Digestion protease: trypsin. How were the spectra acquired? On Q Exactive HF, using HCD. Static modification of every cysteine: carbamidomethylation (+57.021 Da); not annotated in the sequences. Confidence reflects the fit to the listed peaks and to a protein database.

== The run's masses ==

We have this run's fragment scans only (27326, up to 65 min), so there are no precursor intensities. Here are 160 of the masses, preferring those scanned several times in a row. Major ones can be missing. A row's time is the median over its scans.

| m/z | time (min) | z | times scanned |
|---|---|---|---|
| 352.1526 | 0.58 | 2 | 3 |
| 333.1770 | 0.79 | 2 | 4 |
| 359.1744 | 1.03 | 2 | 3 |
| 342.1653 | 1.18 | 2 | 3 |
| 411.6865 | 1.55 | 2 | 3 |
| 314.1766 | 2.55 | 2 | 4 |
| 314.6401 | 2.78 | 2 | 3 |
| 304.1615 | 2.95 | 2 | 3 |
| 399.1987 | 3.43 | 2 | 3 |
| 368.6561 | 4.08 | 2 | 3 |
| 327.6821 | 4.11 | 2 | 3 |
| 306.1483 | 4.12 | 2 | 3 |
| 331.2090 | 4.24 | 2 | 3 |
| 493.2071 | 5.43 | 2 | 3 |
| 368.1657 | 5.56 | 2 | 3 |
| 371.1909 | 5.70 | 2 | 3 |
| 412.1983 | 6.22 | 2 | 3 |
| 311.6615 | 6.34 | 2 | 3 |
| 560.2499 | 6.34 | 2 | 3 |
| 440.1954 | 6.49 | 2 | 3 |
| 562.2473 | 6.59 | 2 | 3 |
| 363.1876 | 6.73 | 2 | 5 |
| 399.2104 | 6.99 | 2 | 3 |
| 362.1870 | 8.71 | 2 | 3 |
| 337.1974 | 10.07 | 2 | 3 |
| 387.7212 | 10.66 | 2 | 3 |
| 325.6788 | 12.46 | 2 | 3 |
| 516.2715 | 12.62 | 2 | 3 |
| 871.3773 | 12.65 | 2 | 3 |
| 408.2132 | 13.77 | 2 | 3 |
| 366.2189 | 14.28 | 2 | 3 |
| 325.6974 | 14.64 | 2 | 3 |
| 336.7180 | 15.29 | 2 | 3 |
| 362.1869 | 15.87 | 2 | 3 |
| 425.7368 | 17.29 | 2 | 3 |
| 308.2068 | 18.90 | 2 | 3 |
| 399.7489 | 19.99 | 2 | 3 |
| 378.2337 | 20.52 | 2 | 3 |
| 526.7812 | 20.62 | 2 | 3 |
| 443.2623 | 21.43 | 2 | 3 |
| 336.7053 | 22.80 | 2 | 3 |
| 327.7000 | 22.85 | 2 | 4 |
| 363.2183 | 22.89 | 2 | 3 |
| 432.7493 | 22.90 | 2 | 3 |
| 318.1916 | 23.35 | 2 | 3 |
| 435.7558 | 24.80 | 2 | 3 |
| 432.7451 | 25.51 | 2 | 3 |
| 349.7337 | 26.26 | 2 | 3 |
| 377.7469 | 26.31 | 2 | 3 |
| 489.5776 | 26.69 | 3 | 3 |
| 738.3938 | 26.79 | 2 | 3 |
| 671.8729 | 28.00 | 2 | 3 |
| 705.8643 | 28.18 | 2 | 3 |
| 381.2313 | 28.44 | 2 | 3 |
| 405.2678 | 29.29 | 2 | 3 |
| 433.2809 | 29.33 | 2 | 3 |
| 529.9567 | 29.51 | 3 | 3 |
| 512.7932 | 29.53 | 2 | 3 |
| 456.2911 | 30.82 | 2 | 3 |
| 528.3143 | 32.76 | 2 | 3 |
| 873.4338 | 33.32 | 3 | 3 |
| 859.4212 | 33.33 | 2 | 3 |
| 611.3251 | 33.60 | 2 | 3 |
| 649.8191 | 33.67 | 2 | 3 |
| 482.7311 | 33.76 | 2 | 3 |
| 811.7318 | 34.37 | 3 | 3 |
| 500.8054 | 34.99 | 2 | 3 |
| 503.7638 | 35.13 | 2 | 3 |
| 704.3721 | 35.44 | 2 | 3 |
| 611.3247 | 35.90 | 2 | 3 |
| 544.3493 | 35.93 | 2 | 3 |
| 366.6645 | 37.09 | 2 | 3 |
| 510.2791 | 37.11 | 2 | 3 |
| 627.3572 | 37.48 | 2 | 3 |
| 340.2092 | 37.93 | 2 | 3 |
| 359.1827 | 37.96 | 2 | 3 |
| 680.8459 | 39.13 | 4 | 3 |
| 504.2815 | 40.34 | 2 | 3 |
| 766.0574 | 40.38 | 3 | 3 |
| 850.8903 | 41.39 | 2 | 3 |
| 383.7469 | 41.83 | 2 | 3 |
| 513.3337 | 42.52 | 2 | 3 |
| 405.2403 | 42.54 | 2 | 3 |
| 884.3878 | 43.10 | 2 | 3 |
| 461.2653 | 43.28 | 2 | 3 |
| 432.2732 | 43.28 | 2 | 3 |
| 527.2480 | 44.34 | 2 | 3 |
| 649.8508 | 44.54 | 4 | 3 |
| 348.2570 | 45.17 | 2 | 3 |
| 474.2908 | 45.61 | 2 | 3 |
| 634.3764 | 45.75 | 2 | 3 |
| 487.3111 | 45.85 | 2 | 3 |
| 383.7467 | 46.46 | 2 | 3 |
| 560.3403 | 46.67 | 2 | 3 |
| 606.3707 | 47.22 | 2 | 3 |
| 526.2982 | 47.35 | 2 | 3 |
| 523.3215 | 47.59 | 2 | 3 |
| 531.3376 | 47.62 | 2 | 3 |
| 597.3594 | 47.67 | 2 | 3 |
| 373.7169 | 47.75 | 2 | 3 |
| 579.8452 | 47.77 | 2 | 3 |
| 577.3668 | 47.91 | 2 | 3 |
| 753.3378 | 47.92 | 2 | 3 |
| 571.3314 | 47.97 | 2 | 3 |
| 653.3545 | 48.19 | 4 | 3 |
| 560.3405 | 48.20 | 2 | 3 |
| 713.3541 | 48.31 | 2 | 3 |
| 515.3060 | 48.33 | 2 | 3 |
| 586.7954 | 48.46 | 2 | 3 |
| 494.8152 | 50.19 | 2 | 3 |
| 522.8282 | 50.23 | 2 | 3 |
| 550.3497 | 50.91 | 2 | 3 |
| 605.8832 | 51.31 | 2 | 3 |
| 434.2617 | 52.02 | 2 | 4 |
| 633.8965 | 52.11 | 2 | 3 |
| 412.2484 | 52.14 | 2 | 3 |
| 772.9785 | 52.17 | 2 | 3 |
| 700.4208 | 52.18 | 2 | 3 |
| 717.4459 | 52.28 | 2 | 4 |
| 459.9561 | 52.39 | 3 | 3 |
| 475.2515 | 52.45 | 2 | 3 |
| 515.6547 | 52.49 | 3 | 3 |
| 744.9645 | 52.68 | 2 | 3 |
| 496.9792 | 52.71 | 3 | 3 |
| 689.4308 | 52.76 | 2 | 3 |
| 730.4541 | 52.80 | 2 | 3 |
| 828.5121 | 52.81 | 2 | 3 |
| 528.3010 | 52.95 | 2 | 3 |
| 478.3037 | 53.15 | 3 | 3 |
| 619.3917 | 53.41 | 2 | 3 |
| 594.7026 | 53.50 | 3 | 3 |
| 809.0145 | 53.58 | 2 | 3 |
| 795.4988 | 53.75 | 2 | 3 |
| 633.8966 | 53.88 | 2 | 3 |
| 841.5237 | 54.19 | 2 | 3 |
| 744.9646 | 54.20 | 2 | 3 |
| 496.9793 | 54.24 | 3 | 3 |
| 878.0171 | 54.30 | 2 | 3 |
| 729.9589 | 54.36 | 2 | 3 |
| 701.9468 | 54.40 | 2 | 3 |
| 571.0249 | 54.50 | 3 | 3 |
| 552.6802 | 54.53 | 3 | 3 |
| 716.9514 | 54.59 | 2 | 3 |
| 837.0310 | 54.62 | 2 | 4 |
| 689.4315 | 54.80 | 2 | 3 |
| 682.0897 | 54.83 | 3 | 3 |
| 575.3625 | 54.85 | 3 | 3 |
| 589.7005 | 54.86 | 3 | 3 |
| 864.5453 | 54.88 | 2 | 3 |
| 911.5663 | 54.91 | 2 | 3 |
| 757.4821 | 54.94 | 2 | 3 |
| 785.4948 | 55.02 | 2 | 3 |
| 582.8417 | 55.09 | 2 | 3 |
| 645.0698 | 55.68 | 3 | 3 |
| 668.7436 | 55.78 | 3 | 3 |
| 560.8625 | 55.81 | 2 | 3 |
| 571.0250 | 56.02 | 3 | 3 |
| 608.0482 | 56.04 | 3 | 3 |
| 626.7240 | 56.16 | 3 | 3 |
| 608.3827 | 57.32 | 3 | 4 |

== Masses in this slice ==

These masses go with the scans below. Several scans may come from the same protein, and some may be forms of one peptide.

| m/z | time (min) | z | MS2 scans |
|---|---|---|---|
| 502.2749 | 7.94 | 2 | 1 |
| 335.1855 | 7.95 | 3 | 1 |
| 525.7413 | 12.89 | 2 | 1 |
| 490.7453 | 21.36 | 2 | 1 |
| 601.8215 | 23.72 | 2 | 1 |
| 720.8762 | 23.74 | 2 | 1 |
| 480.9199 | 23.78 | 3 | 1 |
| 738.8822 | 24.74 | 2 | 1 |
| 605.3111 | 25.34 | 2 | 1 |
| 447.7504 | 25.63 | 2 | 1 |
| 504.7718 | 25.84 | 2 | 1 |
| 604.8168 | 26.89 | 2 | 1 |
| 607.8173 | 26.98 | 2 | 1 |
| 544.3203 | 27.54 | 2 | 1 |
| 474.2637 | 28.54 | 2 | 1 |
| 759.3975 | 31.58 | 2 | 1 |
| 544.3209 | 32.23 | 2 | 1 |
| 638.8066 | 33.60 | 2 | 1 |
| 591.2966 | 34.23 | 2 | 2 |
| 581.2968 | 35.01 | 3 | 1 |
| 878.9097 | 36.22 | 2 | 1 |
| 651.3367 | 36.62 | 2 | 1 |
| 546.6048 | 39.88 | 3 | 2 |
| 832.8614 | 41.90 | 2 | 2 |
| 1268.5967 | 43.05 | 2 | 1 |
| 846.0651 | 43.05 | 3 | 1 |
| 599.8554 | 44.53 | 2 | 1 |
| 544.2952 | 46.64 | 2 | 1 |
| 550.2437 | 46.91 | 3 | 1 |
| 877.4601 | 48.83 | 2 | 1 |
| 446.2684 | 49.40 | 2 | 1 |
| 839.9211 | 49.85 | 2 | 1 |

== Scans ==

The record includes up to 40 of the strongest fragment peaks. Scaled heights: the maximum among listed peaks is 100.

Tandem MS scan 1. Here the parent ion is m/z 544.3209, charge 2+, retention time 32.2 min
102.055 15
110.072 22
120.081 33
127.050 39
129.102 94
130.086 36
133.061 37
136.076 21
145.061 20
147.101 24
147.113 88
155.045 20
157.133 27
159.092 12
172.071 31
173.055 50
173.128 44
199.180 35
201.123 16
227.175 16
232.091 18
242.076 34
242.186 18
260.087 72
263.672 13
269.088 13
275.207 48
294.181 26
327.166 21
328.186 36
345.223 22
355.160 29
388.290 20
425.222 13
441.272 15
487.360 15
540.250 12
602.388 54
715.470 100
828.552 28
Best match: DGSIIDVIKK
Confidence in the match: near certain, 99%
Assignments: 147.113: y1, 275.207: y2, 388.290: y3, 487.360: y4, 602.388: y5, 715.470: y6, 828.552: y7, 173.055: b2, 260.087: b3, 129.102: y1-H2O, 130.086: y1-NH3, 155.045: b2-H2O, 242.076: b3-H2O, 355.160: b4-H2O, 145.061: a2, 232.091: a3, 173.128: int(SI-CO), 199.180: int(II-CO), 201.123: int(SI), 227.175: int(II), 242.186: int(IK), 328.186: int(IDV), 441.272: int(IIDV)

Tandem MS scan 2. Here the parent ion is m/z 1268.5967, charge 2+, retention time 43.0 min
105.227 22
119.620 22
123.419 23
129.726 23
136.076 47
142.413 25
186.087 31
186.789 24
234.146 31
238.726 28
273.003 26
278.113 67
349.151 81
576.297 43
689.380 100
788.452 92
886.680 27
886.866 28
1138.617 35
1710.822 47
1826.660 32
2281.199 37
Best match: YNAANYETTQDQSYVVLNDISK
Confidence in the match: very likely, 90%
Assignments: 234.146: y2, 576.297: y5, 689.380: y6, 788.452: y7, 278.113: b2, 349.151: b3, 186.087: int(NA), 136.076: Imm-Y

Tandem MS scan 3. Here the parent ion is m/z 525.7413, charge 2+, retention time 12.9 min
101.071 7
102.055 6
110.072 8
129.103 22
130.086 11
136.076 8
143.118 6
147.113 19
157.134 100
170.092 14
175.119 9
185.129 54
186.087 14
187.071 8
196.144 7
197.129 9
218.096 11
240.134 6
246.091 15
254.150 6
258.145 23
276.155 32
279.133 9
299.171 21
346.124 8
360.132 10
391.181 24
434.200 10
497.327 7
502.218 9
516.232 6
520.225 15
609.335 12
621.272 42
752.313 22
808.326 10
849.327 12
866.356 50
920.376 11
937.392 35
Best match: LANMTEDEK
Confidence in the match: near certain, 99%
Assignments: 147.113: y1, 276.155: y2, 391.181: y3, 520.225: y4, 621.272: y5, 752.313: y6, 866.356: y7, 937.392: y8, 185.129: b2, 299.171: b3, 129.103: y1-H2O, 130.086: y1-NH3, 258.145: y2-H2O, 502.218: y4-H2O, 849.327: y7-NH3, 157.134: a2, 186.087: int(AN), 218.096: int(NM-CO), 246.091: int(NM), 346.124: int(TED), 102.055: Imm-E

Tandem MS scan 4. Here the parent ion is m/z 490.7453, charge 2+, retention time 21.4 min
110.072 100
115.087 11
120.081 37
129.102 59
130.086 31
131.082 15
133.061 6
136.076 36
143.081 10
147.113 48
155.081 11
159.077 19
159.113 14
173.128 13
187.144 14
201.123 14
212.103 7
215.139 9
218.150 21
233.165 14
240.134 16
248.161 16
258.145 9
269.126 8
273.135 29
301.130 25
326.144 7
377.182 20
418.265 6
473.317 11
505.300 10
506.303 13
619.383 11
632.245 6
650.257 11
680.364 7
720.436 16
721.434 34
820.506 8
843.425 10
Best match: HYFDSLAK
Confidence in the match: near certain, 99%
Assignments: 147.113: y1, 218.150: y2, 418.265: y4, 680.364: y6, 843.425: y7, 301.130: b2, 650.257: b5, 129.102: y1-H2O, 130.086: y1-NH3, 201.123: y2-NH3, 258.145: y5-H2O^2, 632.245: b5-H2O, 273.135: a2, 110.072: Imm-H, 120.081: Imm-F, 136.076: Imm-Y

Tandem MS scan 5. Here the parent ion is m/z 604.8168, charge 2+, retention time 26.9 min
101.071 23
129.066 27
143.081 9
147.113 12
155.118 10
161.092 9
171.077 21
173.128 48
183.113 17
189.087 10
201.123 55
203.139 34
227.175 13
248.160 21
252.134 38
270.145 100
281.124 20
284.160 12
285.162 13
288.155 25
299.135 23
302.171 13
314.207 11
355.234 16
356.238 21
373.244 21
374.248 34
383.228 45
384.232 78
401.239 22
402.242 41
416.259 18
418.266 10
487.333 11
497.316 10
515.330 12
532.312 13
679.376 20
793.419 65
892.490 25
Best match: GASTVNFNGITK
Confidence in the match: near certain, 99%
Assignments: 147.113: y1, 248.160: y2, 418.266: y4, 532.312: y5, 679.376: y6, 793.419: y7, 892.490: y8, 129.066: b2, 401.239: y4-NH3, 299.135: b4-H2O, 101.071: a2, 270.145: int(STV-H2O), 288.155: int(STV)

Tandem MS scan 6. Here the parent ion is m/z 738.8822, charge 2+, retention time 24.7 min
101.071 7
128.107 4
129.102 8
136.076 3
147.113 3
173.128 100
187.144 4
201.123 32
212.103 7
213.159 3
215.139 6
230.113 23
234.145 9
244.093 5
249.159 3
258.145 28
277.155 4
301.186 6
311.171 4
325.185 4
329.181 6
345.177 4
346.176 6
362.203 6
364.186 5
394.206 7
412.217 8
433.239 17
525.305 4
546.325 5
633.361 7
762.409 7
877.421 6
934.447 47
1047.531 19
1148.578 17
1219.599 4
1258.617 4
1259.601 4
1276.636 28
Best match: TVGATLGDESIAQSK
Confidence in the match: near certain, 99%
Assignments: 147.113: y1, 234.145: y2, 362.203: y3, 433.239: y4, 546.325: y5, 633.361: y6, 877.421: y8, 934.447: y9, 1047.531: y10, 1148.578: y11, 1276.636: y13, 201.123: b2, 258.145: b3, 329.181: b4, 129.102: y1-H2O, 345.177: y3-NH3, 1258.617: y13-H2O, 1259.601: y13-NH3, 311.171: b4-H2O, 412.217: b5-H2O, 525.305: b6-H2O, 173.128: a2, 301.186: a4, 187.144: int(TL-CO), 212.103: int(GAT-H2O), 215.139: int(TL), 230.113: int(GAT), 101.071: Imm-Q

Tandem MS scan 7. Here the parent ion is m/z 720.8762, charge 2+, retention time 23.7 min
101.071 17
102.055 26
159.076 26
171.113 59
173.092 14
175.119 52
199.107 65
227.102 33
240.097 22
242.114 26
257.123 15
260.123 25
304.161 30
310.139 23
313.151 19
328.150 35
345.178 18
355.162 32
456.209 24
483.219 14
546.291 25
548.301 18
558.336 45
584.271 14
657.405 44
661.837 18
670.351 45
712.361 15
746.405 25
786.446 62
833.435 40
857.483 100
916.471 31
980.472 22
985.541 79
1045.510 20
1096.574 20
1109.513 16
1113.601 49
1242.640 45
Best match: TPEQQAEVANVVR
Confidence in the match: near certain, 99%
Assignments: 175.119: y1, 558.336: y5, 657.405: y6, 786.446: y7, 857.483: y8, 985.541: y9, 1113.601: y10, 1242.640: y11, 670.351: y12^2, 199.107: b2, 328.150: b3, 456.209: b4, 584.271: b5, 1096.574: y10-NH3, 548.301: y10-H2O^2, 661.837: y12-NH3^2, 310.139: b3-H2O, 171.113: a2, 712.361: p-NH3^2, 227.102: int(PE), 257.123: int(QQ), 355.162: int(PEQ), 483.219: int(PEQQ), 101.071: Imm-Q, 102.055: Imm-E
Likely co-fragmented peptide: TGTAEM[Oxidation]SSILEER [z=2] - 159.076: b2, 260.123: b3, 304.161: y2, 546.291: y4, 746.405: y6, 833.435: y7, 980.472: y8, 1109.513: y9

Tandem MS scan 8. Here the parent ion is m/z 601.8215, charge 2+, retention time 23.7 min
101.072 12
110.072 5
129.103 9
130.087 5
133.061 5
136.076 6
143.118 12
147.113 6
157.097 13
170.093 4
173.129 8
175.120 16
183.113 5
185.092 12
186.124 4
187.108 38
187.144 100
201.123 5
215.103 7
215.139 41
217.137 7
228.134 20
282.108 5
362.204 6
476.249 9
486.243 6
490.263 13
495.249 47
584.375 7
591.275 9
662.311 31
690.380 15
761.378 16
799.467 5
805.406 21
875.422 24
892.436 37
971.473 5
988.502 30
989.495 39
Best match: TILNVADNSGAK
Confidence in the match: near certain, 99%
Assignments: 147.113: y1, 362.204: y4, 476.249: y5, 591.275: y6, 662.311: y7, 761.378: y8, 875.422: y9, 988.502: y10, 215.139: b2, 129.103: y1-H2O, 130.087: y1-NH3, 201.123: y2-NH3, 971.473: y10-NH3, 486.243: y10-NH3^2, 187.144: a2, 228.134: int(LN)

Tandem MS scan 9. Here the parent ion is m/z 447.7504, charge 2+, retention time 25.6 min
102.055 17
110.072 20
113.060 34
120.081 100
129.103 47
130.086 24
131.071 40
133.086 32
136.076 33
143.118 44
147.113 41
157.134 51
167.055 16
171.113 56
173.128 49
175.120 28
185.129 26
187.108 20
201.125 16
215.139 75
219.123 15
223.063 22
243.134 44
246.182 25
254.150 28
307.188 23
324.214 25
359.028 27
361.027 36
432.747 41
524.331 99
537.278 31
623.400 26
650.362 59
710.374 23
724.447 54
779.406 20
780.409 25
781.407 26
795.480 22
Best match: LATTFDVK
Confidence in the match: very likely, 95%
Assignments: 147.113: y1, 246.182: y2, 710.374: y6, 781.407: y7, 185.129: b2, 129.103: y1-H2O, 130.086: y1-NH3, 157.134: a2, 120.081: Imm-F

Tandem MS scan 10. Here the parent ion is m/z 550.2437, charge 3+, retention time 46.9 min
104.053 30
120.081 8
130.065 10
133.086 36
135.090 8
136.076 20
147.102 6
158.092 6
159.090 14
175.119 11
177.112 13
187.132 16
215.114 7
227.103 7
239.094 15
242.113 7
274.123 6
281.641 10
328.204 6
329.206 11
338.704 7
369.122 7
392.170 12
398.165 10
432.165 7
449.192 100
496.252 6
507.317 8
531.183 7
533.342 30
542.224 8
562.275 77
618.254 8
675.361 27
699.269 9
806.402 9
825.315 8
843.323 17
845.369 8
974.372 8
Best match: SGPAGGDWDMLIGCGR
Confidence in the match: near certain, 99%
Assignments: 175.119: y1, 392.170: y3, 449.192: y4, 562.275: y5, 281.641: y5^2, 675.361: y6, 806.402: y7, 242.113: b3, 542.224: b7, 843.323: b9, 974.372: b10, 158.092: y1-NH3, 215.114: y2-NH3, 432.165: y4-NH3, 825.315: b9-H2O, 398.165: int(PAGGD), 104.053: Imm-M, 159.090: Imm-W

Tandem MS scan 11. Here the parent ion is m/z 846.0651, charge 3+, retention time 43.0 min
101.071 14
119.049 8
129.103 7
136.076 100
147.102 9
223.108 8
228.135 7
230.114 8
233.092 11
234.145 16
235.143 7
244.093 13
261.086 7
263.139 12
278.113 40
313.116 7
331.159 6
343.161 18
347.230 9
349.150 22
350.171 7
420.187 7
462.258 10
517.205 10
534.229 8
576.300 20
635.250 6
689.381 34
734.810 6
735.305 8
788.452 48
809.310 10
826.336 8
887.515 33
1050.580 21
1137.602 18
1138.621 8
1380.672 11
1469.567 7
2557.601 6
Same neutral mass as scan 2, at another charge and at about the same time. The peaks in common include that scan's b2, b3, y2, y5, y6 and y7.
Best match: YNAANYETTQDQSYVVLNDISK
Confidence in the match: near certain, 99%
Assignments: 234.145: y2, 347.230: y3, 462.258: y4, 576.300: y5, 689.381: y6, 788.452: y7, 887.515: y8, 1050.580: y9, 1137.602: y10, 278.113: b2, 349.150: b3, 420.187: b4, 534.229: b5, 826.336: b7, 129.103: y1-H2O, 261.086: b2-NH3, 517.205: b5-NH3, 809.310: b7-NH3, 1469.567: b13-NH3, 228.135: int(LN), 230.114: int(TQ), 235.143: int(YV-CO), 244.093: int(QD), 263.139: int(YV), 331.159: int(TTQ), 343.161: int(LND), 350.171: int(SYV), 101.071: Imm-Q, 136.076: Imm-Y

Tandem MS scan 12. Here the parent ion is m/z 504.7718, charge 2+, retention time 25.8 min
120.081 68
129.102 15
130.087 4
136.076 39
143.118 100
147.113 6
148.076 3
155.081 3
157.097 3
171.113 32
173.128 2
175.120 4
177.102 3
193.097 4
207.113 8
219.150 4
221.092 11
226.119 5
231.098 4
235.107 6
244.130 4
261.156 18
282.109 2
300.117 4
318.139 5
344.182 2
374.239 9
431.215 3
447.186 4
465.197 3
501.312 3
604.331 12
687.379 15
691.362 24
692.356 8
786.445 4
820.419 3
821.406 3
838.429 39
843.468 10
Best match: AVFSTELNK
Confidence in the match: near certain, 99%
Assignments: 147.113: y1, 261.156: y2, 374.239: y3, 604.331: y5, 691.362: y6, 838.429: y7, 171.113: b2, 129.102: y1-H2O, 130.087: y1-NH3, 244.130: y2-NH3, 820.419: y7-H2O, 821.406: y7-NH3, 143.118: a2, 207.113: int(FS-CO), 231.098: int(TE), 235.107: int(FS), 344.182: int(TEL), 431.215: int(STEL), 465.197: int(FSTE), 120.081: Imm-F

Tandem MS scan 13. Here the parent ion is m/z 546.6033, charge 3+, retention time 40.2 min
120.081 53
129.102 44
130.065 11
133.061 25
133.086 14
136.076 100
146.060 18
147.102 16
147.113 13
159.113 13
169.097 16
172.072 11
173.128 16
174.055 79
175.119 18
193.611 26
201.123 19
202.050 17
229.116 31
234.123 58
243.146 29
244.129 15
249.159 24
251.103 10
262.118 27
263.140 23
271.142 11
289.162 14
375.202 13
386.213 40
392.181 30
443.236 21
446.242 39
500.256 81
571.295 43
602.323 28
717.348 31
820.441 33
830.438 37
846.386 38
Best match: IDYITSVGW[Dioxidation]AGGPGGR
Confidence in the match: very likely, 90%
Assignments: 175.119: y1, 289.162: y3, 386.213: y4, 193.611: y4^2, 443.236: y5, 500.256: y6, 571.295: y7, 846.386: y9, 229.116: b2, 392.181: b3, 201.123: a2, 244.129: int(SVG), 136.076: Imm-Y

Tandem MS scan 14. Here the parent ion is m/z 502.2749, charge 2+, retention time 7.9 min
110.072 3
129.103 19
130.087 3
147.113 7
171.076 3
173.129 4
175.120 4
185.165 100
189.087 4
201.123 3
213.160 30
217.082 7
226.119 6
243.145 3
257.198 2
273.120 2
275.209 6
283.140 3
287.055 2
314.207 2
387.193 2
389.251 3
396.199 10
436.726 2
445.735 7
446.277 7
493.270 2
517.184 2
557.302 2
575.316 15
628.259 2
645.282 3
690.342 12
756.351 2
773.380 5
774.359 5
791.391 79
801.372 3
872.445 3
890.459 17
Best match: IVTDEGNKK
Confidence in the match: near certain, 99%
Assignments: 147.113: y1, 275.209: y2, 389.251: y3, 446.277: y4, 575.316: y5, 690.342: y6, 791.391: y7, 396.199: y7^2, 890.459: y8, 445.735: y8^2, 213.160: b2, 314.207: b3, 129.103: y1-H2O, 130.087: y1-NH3, 257.198: y2-H2O, 557.302: y5-H2O, 773.380: y7-H2O, 774.359: y7-NH3, 387.193: y7-H2O^2, 872.445: y8-H2O, 436.726: y8-H2O^2, 185.165: a2, 493.270: p-H2O^2, 173.129: int(VT-CO), 189.087: int(TD-CO), 201.123: int(VT), 217.082: int(TD), 243.145: int(NK)

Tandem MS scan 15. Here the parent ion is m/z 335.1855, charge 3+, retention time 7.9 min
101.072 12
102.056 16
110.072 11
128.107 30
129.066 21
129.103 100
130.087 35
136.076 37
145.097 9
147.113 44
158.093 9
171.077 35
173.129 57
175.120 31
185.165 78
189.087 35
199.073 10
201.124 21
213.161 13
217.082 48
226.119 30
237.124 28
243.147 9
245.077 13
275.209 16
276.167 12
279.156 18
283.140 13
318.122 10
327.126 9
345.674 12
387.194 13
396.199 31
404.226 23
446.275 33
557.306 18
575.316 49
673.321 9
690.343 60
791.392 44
Same neutral mass as scan 14, at another charge and at about the same time. Recurring here: scan 14's b2, y1, y2, y4, y5, y6, y7 and y7^2.
Best match: IVTDEGNKK
Confidence in the match: near certain, 99%
Assignments: 147.113: y1, 275.209: y2, 446.275: y4, 575.316: y5, 690.343: y6, 345.674: y6^2, 791.392: y7, 396.199: y7^2, 213.161: b2, 129.103: y1-H2O, 130.087: y1-NH3, 557.306: y5-H2O, 279.156: y5-H2O^2, 673.321: y6-NH3, 387.194: y7-H2O^2, 185.165: a2, 173.129: int(VT-CO), 189.087: int(TD-CO), 199.073: int(TD-H2O), 201.124: int(VT), 217.082: int(TD), 243.147: int(NK), 245.077: int(DE), 102.056: Imm-E

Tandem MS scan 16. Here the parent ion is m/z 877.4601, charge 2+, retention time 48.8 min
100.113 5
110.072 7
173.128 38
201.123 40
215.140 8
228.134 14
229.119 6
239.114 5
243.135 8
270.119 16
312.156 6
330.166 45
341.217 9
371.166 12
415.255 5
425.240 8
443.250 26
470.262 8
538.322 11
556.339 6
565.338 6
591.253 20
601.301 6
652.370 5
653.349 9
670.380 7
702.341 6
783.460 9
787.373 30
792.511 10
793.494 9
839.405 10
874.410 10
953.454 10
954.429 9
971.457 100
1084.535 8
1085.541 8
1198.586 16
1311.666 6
Best match: TVELLNIPSPVGYTHN
Confidence in the match: near certain, 99%
Assignments: 270.119: y2, 371.166: y3, 591.253: y5, 787.373: y7, 874.410: y8, 971.457: y9, 1084.535: y10, 1198.586: y11, 1311.666: y12, 201.123: b2, 330.166: b3, 443.250: b4, 556.339: b5, 670.380: b6, 783.460: b7, 953.454: y9-H2O, 954.429: y9-NH3, 312.156: b3-H2O, 425.240: b4-H2O, 538.322: b5-H2O, 652.370: b6-H2O, 653.349: b6-NH3, 173.128: a2, 415.255: a4, 215.140: int(EL-CO), 228.134: int(LN), 229.119: int(VE), 239.114: int(TH), 243.135: int(EL), 341.217: int(LLN), 470.262: int(ELLN), 601.301: int(PSPVGY), 110.072: Imm-H, 1085.541: y10 13C

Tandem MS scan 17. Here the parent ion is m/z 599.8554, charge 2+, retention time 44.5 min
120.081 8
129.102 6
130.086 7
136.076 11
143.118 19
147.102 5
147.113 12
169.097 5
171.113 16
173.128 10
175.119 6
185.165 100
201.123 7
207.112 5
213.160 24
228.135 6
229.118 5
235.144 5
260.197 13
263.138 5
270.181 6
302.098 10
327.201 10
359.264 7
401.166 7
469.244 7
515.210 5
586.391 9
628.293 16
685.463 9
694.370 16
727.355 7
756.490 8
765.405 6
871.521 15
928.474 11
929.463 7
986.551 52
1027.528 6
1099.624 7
Best match: VLDDAVNLVLK
Confidence in the match: near certain, 99%
Assignments: 147.113: y1, 260.197: y2, 359.264: y3, 586.391: y5, 685.463: y6, 756.490: y7, 871.521: y8, 986.551: y9, 1099.624: y10, 213.160: b2, 727.355: b7, 129.102: y1-H2O, 130.086: y1-NH3, 185.165: a2, 143.118: int(AV-CO), 171.113: int(AV), 201.123: int(LD-CO), 228.135: int(NL), 229.118: int(LD), 302.098: int(DDA), 327.201: int(VNL), 401.166: int(DDAV)

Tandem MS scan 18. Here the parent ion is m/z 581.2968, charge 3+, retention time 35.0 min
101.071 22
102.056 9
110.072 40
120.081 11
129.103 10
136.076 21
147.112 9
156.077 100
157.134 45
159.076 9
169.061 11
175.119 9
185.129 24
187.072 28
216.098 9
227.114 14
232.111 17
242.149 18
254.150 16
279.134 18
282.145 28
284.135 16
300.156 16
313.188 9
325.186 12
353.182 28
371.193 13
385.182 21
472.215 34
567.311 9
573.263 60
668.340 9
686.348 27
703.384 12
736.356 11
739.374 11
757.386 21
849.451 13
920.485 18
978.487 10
Best match: EGLALTNGTQALTSTGAH
Confidence in the match: near certain, 99%
Assignments: 156.077: y1, 227.114: y2, 284.135: y3, 385.182: y4, 472.215: y5, 573.263: y6, 686.348: y7, 757.386: y8, 187.072: b2, 300.156: b3, 371.193: b4, 668.340: y7-H2O, 169.061: b2-H2O, 282.145: b3-H2O, 353.182: b4-H2O, 567.311: b6-H2O, 102.056: a1, 159.076: a2, 157.134: int(LA-CO), 185.129: int(LA), 216.098: int(TN), 242.149: int(GLA), 313.188: int(QAL), 101.071: Imm-Q, 110.072: Imm-H

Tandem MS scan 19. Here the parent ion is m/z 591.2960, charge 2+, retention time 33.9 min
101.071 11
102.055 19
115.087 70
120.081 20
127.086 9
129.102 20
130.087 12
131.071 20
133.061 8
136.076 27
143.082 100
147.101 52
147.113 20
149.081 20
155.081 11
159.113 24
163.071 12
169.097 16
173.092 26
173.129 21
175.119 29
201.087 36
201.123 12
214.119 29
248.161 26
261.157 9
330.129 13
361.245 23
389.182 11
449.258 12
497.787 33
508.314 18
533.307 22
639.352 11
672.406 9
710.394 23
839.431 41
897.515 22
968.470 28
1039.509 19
Best match: AAAEEAMFLTK
Confidence in the match: near certain, 99%
Assignments: 147.113: y1, 248.161: y2, 361.245: y3, 508.314: y4, 639.352: y5, 710.394: y6, 839.431: y7, 968.470: y8, 1039.509: y9, 143.082: b2, 214.119: b3, 129.102: y1-H2O, 130.087: y1-NH3, 115.087: a2, 173.092: int(AE-CO), 201.087: int(AE), 330.129: int(AEE), 102.055: Imm-E, 120.081: Imm-F

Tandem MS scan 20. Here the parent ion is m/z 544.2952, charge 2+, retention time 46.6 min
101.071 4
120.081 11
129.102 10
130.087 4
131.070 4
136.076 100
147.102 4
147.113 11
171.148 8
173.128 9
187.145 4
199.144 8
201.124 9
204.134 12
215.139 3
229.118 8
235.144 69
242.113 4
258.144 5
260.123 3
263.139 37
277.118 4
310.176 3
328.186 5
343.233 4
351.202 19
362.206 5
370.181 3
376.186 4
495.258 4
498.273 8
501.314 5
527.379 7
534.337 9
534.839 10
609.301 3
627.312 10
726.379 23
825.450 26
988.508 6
Best match: VYVVEFFGK
Confidence in the match: near certain, 99%
Assignments: 147.113: y1, 204.134: y2, 351.202: y3, 498.273: y4, 627.312: y5, 726.379: y6, 825.450: y7, 988.508: y8, 263.139: b2, 362.206: b3, 129.102: y1-H2O, 130.087: y1-NH3, 609.301: y5-H2O, 235.144: a2, 171.148: int(VV-CO), 199.144: int(VV), 201.124: int(VE-CO), 229.118: int(VE), 277.118: int(EF), 310.176: int(VVE-H2O), 328.186: int(VVE), 376.186: int(VEF), 120.081: Imm-F, 136.076: Imm-Y

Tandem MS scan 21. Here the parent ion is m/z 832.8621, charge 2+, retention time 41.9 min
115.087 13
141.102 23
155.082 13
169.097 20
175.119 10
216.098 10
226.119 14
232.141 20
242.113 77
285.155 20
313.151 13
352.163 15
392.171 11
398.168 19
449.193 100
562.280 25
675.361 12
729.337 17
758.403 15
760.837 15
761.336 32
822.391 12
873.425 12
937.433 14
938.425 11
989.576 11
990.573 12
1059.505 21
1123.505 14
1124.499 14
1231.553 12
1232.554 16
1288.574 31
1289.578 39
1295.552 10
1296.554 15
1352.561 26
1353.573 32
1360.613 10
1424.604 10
Compared with scan 10, the neutral mass is about 16.00 Da heavier. Recurring here: scan 10's b3, y1, y3, y4, y5 and y6. Shifted by that mass: scan 10's y7 to 822.391.
Best match: SGPAGGDWDM[Oxidation]LIGCGR
Confidence in the match: near certain, 99%
Assignments: 175.119: y1, 232.141: y2, 392.171: y3, 449.193: y4, 562.280: y5, 675.361: y6, 822.391: y7, 1123.505: y9, 1295.552: y11, 760.837: y14^2, 242.113: b3, 313.151: b4, 758.403: y7-CH4SO, 873.425: y8-CH4SO, 1059.505: y9-CH4SO, 1231.553: y11-CH4SO, 1288.574: y12-CH4SO, 352.163: b5-H2O, 285.155: a4, 141.102: int(PA-CO), 155.082: int(GP), 169.097: int(PA), 226.119: int(GPA), 398.168: int(PAGGD), 1124.499: y9 13C, 1232.554: y11-CH4SO 13C, 1289.578: y12-CH4SO 13C, 1296.554: y11 13C

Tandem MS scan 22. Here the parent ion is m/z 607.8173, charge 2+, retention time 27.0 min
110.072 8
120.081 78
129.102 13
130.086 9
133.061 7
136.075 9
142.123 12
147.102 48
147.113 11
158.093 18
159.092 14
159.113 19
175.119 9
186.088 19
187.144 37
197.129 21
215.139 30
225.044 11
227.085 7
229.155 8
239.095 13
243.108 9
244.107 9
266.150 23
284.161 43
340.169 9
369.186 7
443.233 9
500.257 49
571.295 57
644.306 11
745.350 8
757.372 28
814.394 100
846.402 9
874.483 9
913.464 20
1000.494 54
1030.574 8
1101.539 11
Relative to scan 13, the neutral mass is about 423.17 Da lighter. Recurring here: that scan's y1, y5, y6 and y7.
Best match: ITSVGWAGGPGGR
Confidence in the match: near certain, 99%
Assignments: 175.119: y1, 443.233: y5, 500.257: y6, 571.295: y7, 757.372: y8, 814.394: y9, 913.464: y10, 1000.494: y11, 1101.539: y12, 215.139: b2, 158.093: y1-NH3, 369.186: y4-NH3, 197.129: b2-H2O, 284.161: b3-H2O, 187.144: a2, 186.088: int(AGG), 244.107: int(GW), 159.092: Imm-W

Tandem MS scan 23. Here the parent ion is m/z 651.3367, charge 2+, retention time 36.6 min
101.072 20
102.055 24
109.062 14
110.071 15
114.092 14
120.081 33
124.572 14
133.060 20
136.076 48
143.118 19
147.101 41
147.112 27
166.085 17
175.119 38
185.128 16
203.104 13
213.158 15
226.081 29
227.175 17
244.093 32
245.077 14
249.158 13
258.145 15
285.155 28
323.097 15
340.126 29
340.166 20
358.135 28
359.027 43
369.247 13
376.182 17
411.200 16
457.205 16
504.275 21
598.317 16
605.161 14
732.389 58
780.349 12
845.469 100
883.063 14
Best match: ENNVIIDISER
Confidence in the match: near certain, 98%
Assignments: 175.119: y1, 504.275: y4, 732.389: y6, 845.469: y7, 244.093: b2, 358.135: b3, 457.205: b4, 226.081: b2-H2O, 340.126: b3-H2O, 102.055: a1

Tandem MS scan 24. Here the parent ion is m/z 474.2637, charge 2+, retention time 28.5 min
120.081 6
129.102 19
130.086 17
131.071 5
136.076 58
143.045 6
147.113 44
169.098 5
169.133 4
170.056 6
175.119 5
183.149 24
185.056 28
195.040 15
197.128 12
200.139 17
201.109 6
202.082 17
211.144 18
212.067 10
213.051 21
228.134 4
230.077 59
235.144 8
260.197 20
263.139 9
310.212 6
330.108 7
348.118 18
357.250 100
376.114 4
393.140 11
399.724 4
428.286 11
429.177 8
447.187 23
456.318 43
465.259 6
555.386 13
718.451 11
Best match: DNYVVPLK
Confidence in the match: near certain, 99%
Assignments: 147.113: y1, 260.197: y2, 357.250: y3, 456.318: y4, 555.386: y5, 718.451: y6, 230.077: b2, 393.140: b3, 129.102: y1-H2O, 130.086: y1-NH3, 212.067: b2-H2O, 213.051: b2-NH3, 376.114: b3-NH3, 202.082: a2, 465.259: p-H2O^2, 169.133: int(VP-CO), 183.149: int(PL-CO), 197.128: int(VP), 211.144: int(PL), 235.144: int(YV-CO), 263.139: int(YV), 310.212: int(VPL), 136.076: Imm-Y

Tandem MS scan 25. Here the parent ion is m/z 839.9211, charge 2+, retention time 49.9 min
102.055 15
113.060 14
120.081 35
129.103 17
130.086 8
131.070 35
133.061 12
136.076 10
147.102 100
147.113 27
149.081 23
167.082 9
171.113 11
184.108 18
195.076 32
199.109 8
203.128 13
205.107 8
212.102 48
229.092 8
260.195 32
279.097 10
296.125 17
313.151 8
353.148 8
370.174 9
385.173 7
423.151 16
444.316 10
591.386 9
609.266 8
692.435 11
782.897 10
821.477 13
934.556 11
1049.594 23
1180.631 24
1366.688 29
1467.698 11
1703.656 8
Best match: NPTGEMDLETFAILK
Confidence in the match: near certain, 99%
Assignments: 147.113: y1, 260.195: y2, 444.316: y4, 591.386: y5, 692.435: y6, 821.477: y7, 934.556: y8, 1049.594: y9, 1180.631: y10, 1366.688: y12, 782.897: y14^2, 212.102: b2, 313.151: b3, 370.174: b4, 129.103: y1-H2O, 130.086: y1-NH3, 195.076: b2-NH3, 296.125: b3-NH3, 353.148: b4-NH3, 184.108: a2, 171.113: int(PT-CO), 199.109: int(PT), 385.173: int(PTGE), 102.055: Imm-E, 120.081: Imm-F

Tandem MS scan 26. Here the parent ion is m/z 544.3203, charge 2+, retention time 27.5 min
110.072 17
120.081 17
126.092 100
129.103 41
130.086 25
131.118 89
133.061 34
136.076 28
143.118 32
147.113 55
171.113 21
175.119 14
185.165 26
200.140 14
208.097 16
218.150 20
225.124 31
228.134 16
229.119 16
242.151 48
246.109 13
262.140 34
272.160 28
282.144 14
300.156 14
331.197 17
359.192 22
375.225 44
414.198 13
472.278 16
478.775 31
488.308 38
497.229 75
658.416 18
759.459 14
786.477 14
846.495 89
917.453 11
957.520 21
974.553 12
Best match: IQSTGIILDK
Confidence in the match: near certain, 99%
Assignments: 147.113: y1, 262.140: y2, 375.225: y3, 488.308: y4, 658.416: y6, 759.459: y7, 846.495: y8, 974.553: y9, 242.151: b2, 129.103: y1-H2O, 130.086: y1-NH3, 957.520: y9-NH3, 478.775: y9-H2O^2, 225.124: b2-NH3, 246.109: int(STG), 272.160: int(TGI), 359.192: int(STGI)

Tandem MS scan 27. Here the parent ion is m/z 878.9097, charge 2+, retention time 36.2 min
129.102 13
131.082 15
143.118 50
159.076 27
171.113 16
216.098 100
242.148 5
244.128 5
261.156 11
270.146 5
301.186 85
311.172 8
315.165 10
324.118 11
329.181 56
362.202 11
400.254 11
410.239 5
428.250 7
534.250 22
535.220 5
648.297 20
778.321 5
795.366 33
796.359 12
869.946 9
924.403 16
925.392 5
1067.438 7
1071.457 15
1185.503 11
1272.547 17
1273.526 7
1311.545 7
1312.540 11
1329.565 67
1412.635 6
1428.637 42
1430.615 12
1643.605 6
Best match: SAGIVGSNFEFNGDTNK
Confidence in the match: near certain, 99%
Assignments: 261.156: y2, 362.202: y3, 534.250: y5, 648.297: y6, 795.366: y7, 924.403: y8, 1185.503: y10, 1272.547: y11, 1329.565: y12, 1428.637: y13, 159.076: b2, 216.098: b3, 329.181: b4, 428.250: b5, 129.102: y1-H2O, 244.128: y2-NH3, 1311.545: y12-H2O, 1312.540: y12-NH3, 311.172: b4-H2O, 410.239: b5-H2O, 131.082: a2, 301.186: a4, 400.254: a5, 143.118: int(GI-CO), 171.113: int(GI), 242.148: int(AGI)

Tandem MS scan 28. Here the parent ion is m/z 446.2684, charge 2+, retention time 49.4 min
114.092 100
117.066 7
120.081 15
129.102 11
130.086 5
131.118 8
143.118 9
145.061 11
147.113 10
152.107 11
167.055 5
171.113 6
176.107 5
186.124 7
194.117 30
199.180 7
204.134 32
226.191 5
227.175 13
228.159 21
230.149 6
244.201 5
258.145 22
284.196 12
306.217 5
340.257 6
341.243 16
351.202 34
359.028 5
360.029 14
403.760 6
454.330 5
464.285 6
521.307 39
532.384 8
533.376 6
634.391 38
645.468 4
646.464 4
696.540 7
Best match: SGILGLFGK
Confidence in the match: near certain, 99%
Assignments: 147.113: y1, 204.134: y2, 351.202: y3, 464.285: y4, 521.307: y5, 634.391: y6, 145.061: b2, 258.145: b3, 129.102: y1-H2O, 130.086: y1-NH3, 186.124: y2-H2O, 117.066: a2, 230.149: a3, 284.196: int(GIL), 120.081: Imm-F

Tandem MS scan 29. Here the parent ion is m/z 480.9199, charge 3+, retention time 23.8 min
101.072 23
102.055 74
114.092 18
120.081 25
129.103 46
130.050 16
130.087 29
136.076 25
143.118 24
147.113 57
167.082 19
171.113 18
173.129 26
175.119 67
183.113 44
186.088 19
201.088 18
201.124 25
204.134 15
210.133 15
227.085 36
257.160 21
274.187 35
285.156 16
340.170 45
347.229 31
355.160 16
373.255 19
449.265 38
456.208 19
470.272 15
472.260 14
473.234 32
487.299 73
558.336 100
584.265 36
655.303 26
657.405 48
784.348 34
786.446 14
Same neutral mass as scan 7, in a different charge state and at about the same time. Shared peaks include scan 7's b4, b5, y1, y5, y6 and y7.
Best match: TPEQQAEVANVVR
Confidence in the match: near certain, 99%
Assignments: 175.119: y1, 274.187: y2, 373.255: y3, 487.299: y4, 558.336: y5, 657.405: y6, 786.446: y7, 456.208: b4, 584.265: b5, 655.303: b6, 784.348: b7, 257.160: y2-NH3, 470.272: y4-NH3, 171.113: a2, 186.088: int(AN), 201.088: int(AE), 285.156: int(VAN), 355.160: int(PEQ), 101.072: Imm-Q, 102.055: Imm-E

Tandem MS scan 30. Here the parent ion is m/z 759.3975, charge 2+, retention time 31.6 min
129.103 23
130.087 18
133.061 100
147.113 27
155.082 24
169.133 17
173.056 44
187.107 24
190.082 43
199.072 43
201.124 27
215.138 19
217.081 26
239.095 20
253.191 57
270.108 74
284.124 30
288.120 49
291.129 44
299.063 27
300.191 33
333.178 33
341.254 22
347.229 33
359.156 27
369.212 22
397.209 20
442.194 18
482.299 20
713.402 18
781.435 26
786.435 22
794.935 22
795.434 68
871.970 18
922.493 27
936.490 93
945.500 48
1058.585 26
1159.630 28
Best match: DTAATLNGNLTIGEK
Confidence in the match: very likely, 95%
Assignments: 147.113: y1, 333.178: y3, 945.500: y9, 1058.585: y10, 1159.630: y11, 217.081: b2, 288.120: b3, 359.156: b4, 129.103: y1-H2O, 130.087: y1-NH3, 199.072: b2-H2O, 270.108: b3-H2O, 442.194: b5-H2O

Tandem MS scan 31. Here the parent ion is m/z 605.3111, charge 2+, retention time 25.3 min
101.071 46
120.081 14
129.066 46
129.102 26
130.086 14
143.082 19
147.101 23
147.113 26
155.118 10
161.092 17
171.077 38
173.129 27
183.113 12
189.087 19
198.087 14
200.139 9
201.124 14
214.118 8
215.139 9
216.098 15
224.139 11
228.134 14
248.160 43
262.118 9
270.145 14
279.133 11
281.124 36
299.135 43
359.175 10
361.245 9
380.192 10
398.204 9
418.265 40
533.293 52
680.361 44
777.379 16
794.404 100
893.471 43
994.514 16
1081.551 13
Relative to scan 5, this peptide measures about 0.99 Da heavier. Recurring here: that scan's b2, y1, y2 and y4. Shifted by that mass: that scan's y5 to 533.293, y6 to 680.361, y7 to 794.404, y8 to 893.471.
Best match: GASTVNFN[Deamidated]GITK
Confidence in the match: near certain, 99%
Assignments: 147.113: y1, 248.160: y2, 361.245: y3, 418.265: y4, 533.293: y5, 680.361: y6, 794.404: y7, 893.471: y8, 994.514: y9, 1081.551: y10, 129.066: b2, 216.098: b3, 129.102: y1-H2O, 130.086: y1-NH3, 777.379: y7-NH3, 198.087: b3-H2O, 299.135: b4-H2O, 398.204: b5-H2O, 101.071: a2, 161.092: int(ST-CO), 171.077: int(ST-H2O), 173.129: int(TV-CO), 183.113: int(TV-H2O), 189.087: int(ST), 201.124: int(TV), 214.118: int(VN), 215.139: int(IT), 262.118: int(NF), 120.081: Imm-F

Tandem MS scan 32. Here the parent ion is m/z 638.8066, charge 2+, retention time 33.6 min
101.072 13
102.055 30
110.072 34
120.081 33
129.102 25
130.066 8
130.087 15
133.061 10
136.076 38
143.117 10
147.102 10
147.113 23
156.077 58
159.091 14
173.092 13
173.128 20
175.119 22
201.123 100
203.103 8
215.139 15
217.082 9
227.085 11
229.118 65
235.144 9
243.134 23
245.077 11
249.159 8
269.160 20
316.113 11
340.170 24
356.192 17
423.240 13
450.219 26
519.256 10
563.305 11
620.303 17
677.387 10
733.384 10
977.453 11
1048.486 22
Best match: VEADELTYSLH
Confidence in the match: near certain, 99%
Assignments: 156.077: y1, 269.160: y2, 356.192: y3, 519.256: y4, 620.303: y5, 733.384: y6, 977.453: y8, 1048.486: y9, 229.118: b2, 201.123: a2, 215.139: int(LT), 217.082: int(DE-CO), 243.134: int(EL), 245.077: int(DE), 316.113: int(EAD), 102.055: Imm-E, 110.072: Imm-H, 136.076: Imm-Y

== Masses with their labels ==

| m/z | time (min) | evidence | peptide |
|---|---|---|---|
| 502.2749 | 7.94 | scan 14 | IVTDEGNKK |
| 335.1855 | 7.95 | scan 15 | IVTDEGNKK |
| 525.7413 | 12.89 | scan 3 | LANMTEDEK |
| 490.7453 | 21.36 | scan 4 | HYFDSLAK |
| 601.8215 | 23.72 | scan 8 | TILNVADNSGAK |
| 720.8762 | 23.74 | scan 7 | TPEQQAEVANVVR |
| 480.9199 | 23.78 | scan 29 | TPEQQAEVANVVR |
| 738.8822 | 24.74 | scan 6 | TVGATLGDESIAQSK |
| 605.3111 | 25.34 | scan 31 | GASTVNFN[Deamidated]GITK |
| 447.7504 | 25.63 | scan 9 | LATTFDVK |
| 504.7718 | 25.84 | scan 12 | AVFSTELNK |
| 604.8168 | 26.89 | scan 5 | GASTVNFNGITK |
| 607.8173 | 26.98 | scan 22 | ITSVGWAGGPGGR |
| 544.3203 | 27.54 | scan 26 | IQSTGIILDK |
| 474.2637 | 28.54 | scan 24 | DNYVVPLK |
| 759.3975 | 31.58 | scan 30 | DTAATLNGNLTIGEK |
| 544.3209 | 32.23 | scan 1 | DGSIIDVIKK |
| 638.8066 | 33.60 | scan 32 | VEADELTYSLH |
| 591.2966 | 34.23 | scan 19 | AAAEEAMFLTK |
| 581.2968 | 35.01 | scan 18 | EGLALTNGTQALTSTGAH |
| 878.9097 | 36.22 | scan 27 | SAGIVGSNFEFNGDTNK |
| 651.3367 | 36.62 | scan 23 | ENNVIIDISER |
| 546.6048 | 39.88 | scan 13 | IDYITSVGW[Dioxidation]AGGPGGR |
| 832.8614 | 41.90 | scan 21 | SGPAGGDWDM[Oxidation]LIGCGR |
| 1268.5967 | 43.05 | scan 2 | YNAANYETTQDQSYVVLNDISK |
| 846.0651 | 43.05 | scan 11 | YNAANYETTQDQSYVVLNDISK |
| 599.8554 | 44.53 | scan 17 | VLDDAVNLVLK |
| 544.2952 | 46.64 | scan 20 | VYVVEFFGK |
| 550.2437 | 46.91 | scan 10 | SGPAGGDWDMLIGCGR |
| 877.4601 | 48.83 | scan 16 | TVELLNIPSPVGYTHN |
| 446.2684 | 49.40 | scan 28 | SGILGLFGK |
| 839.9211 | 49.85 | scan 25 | NPTGEMDLETFAILK |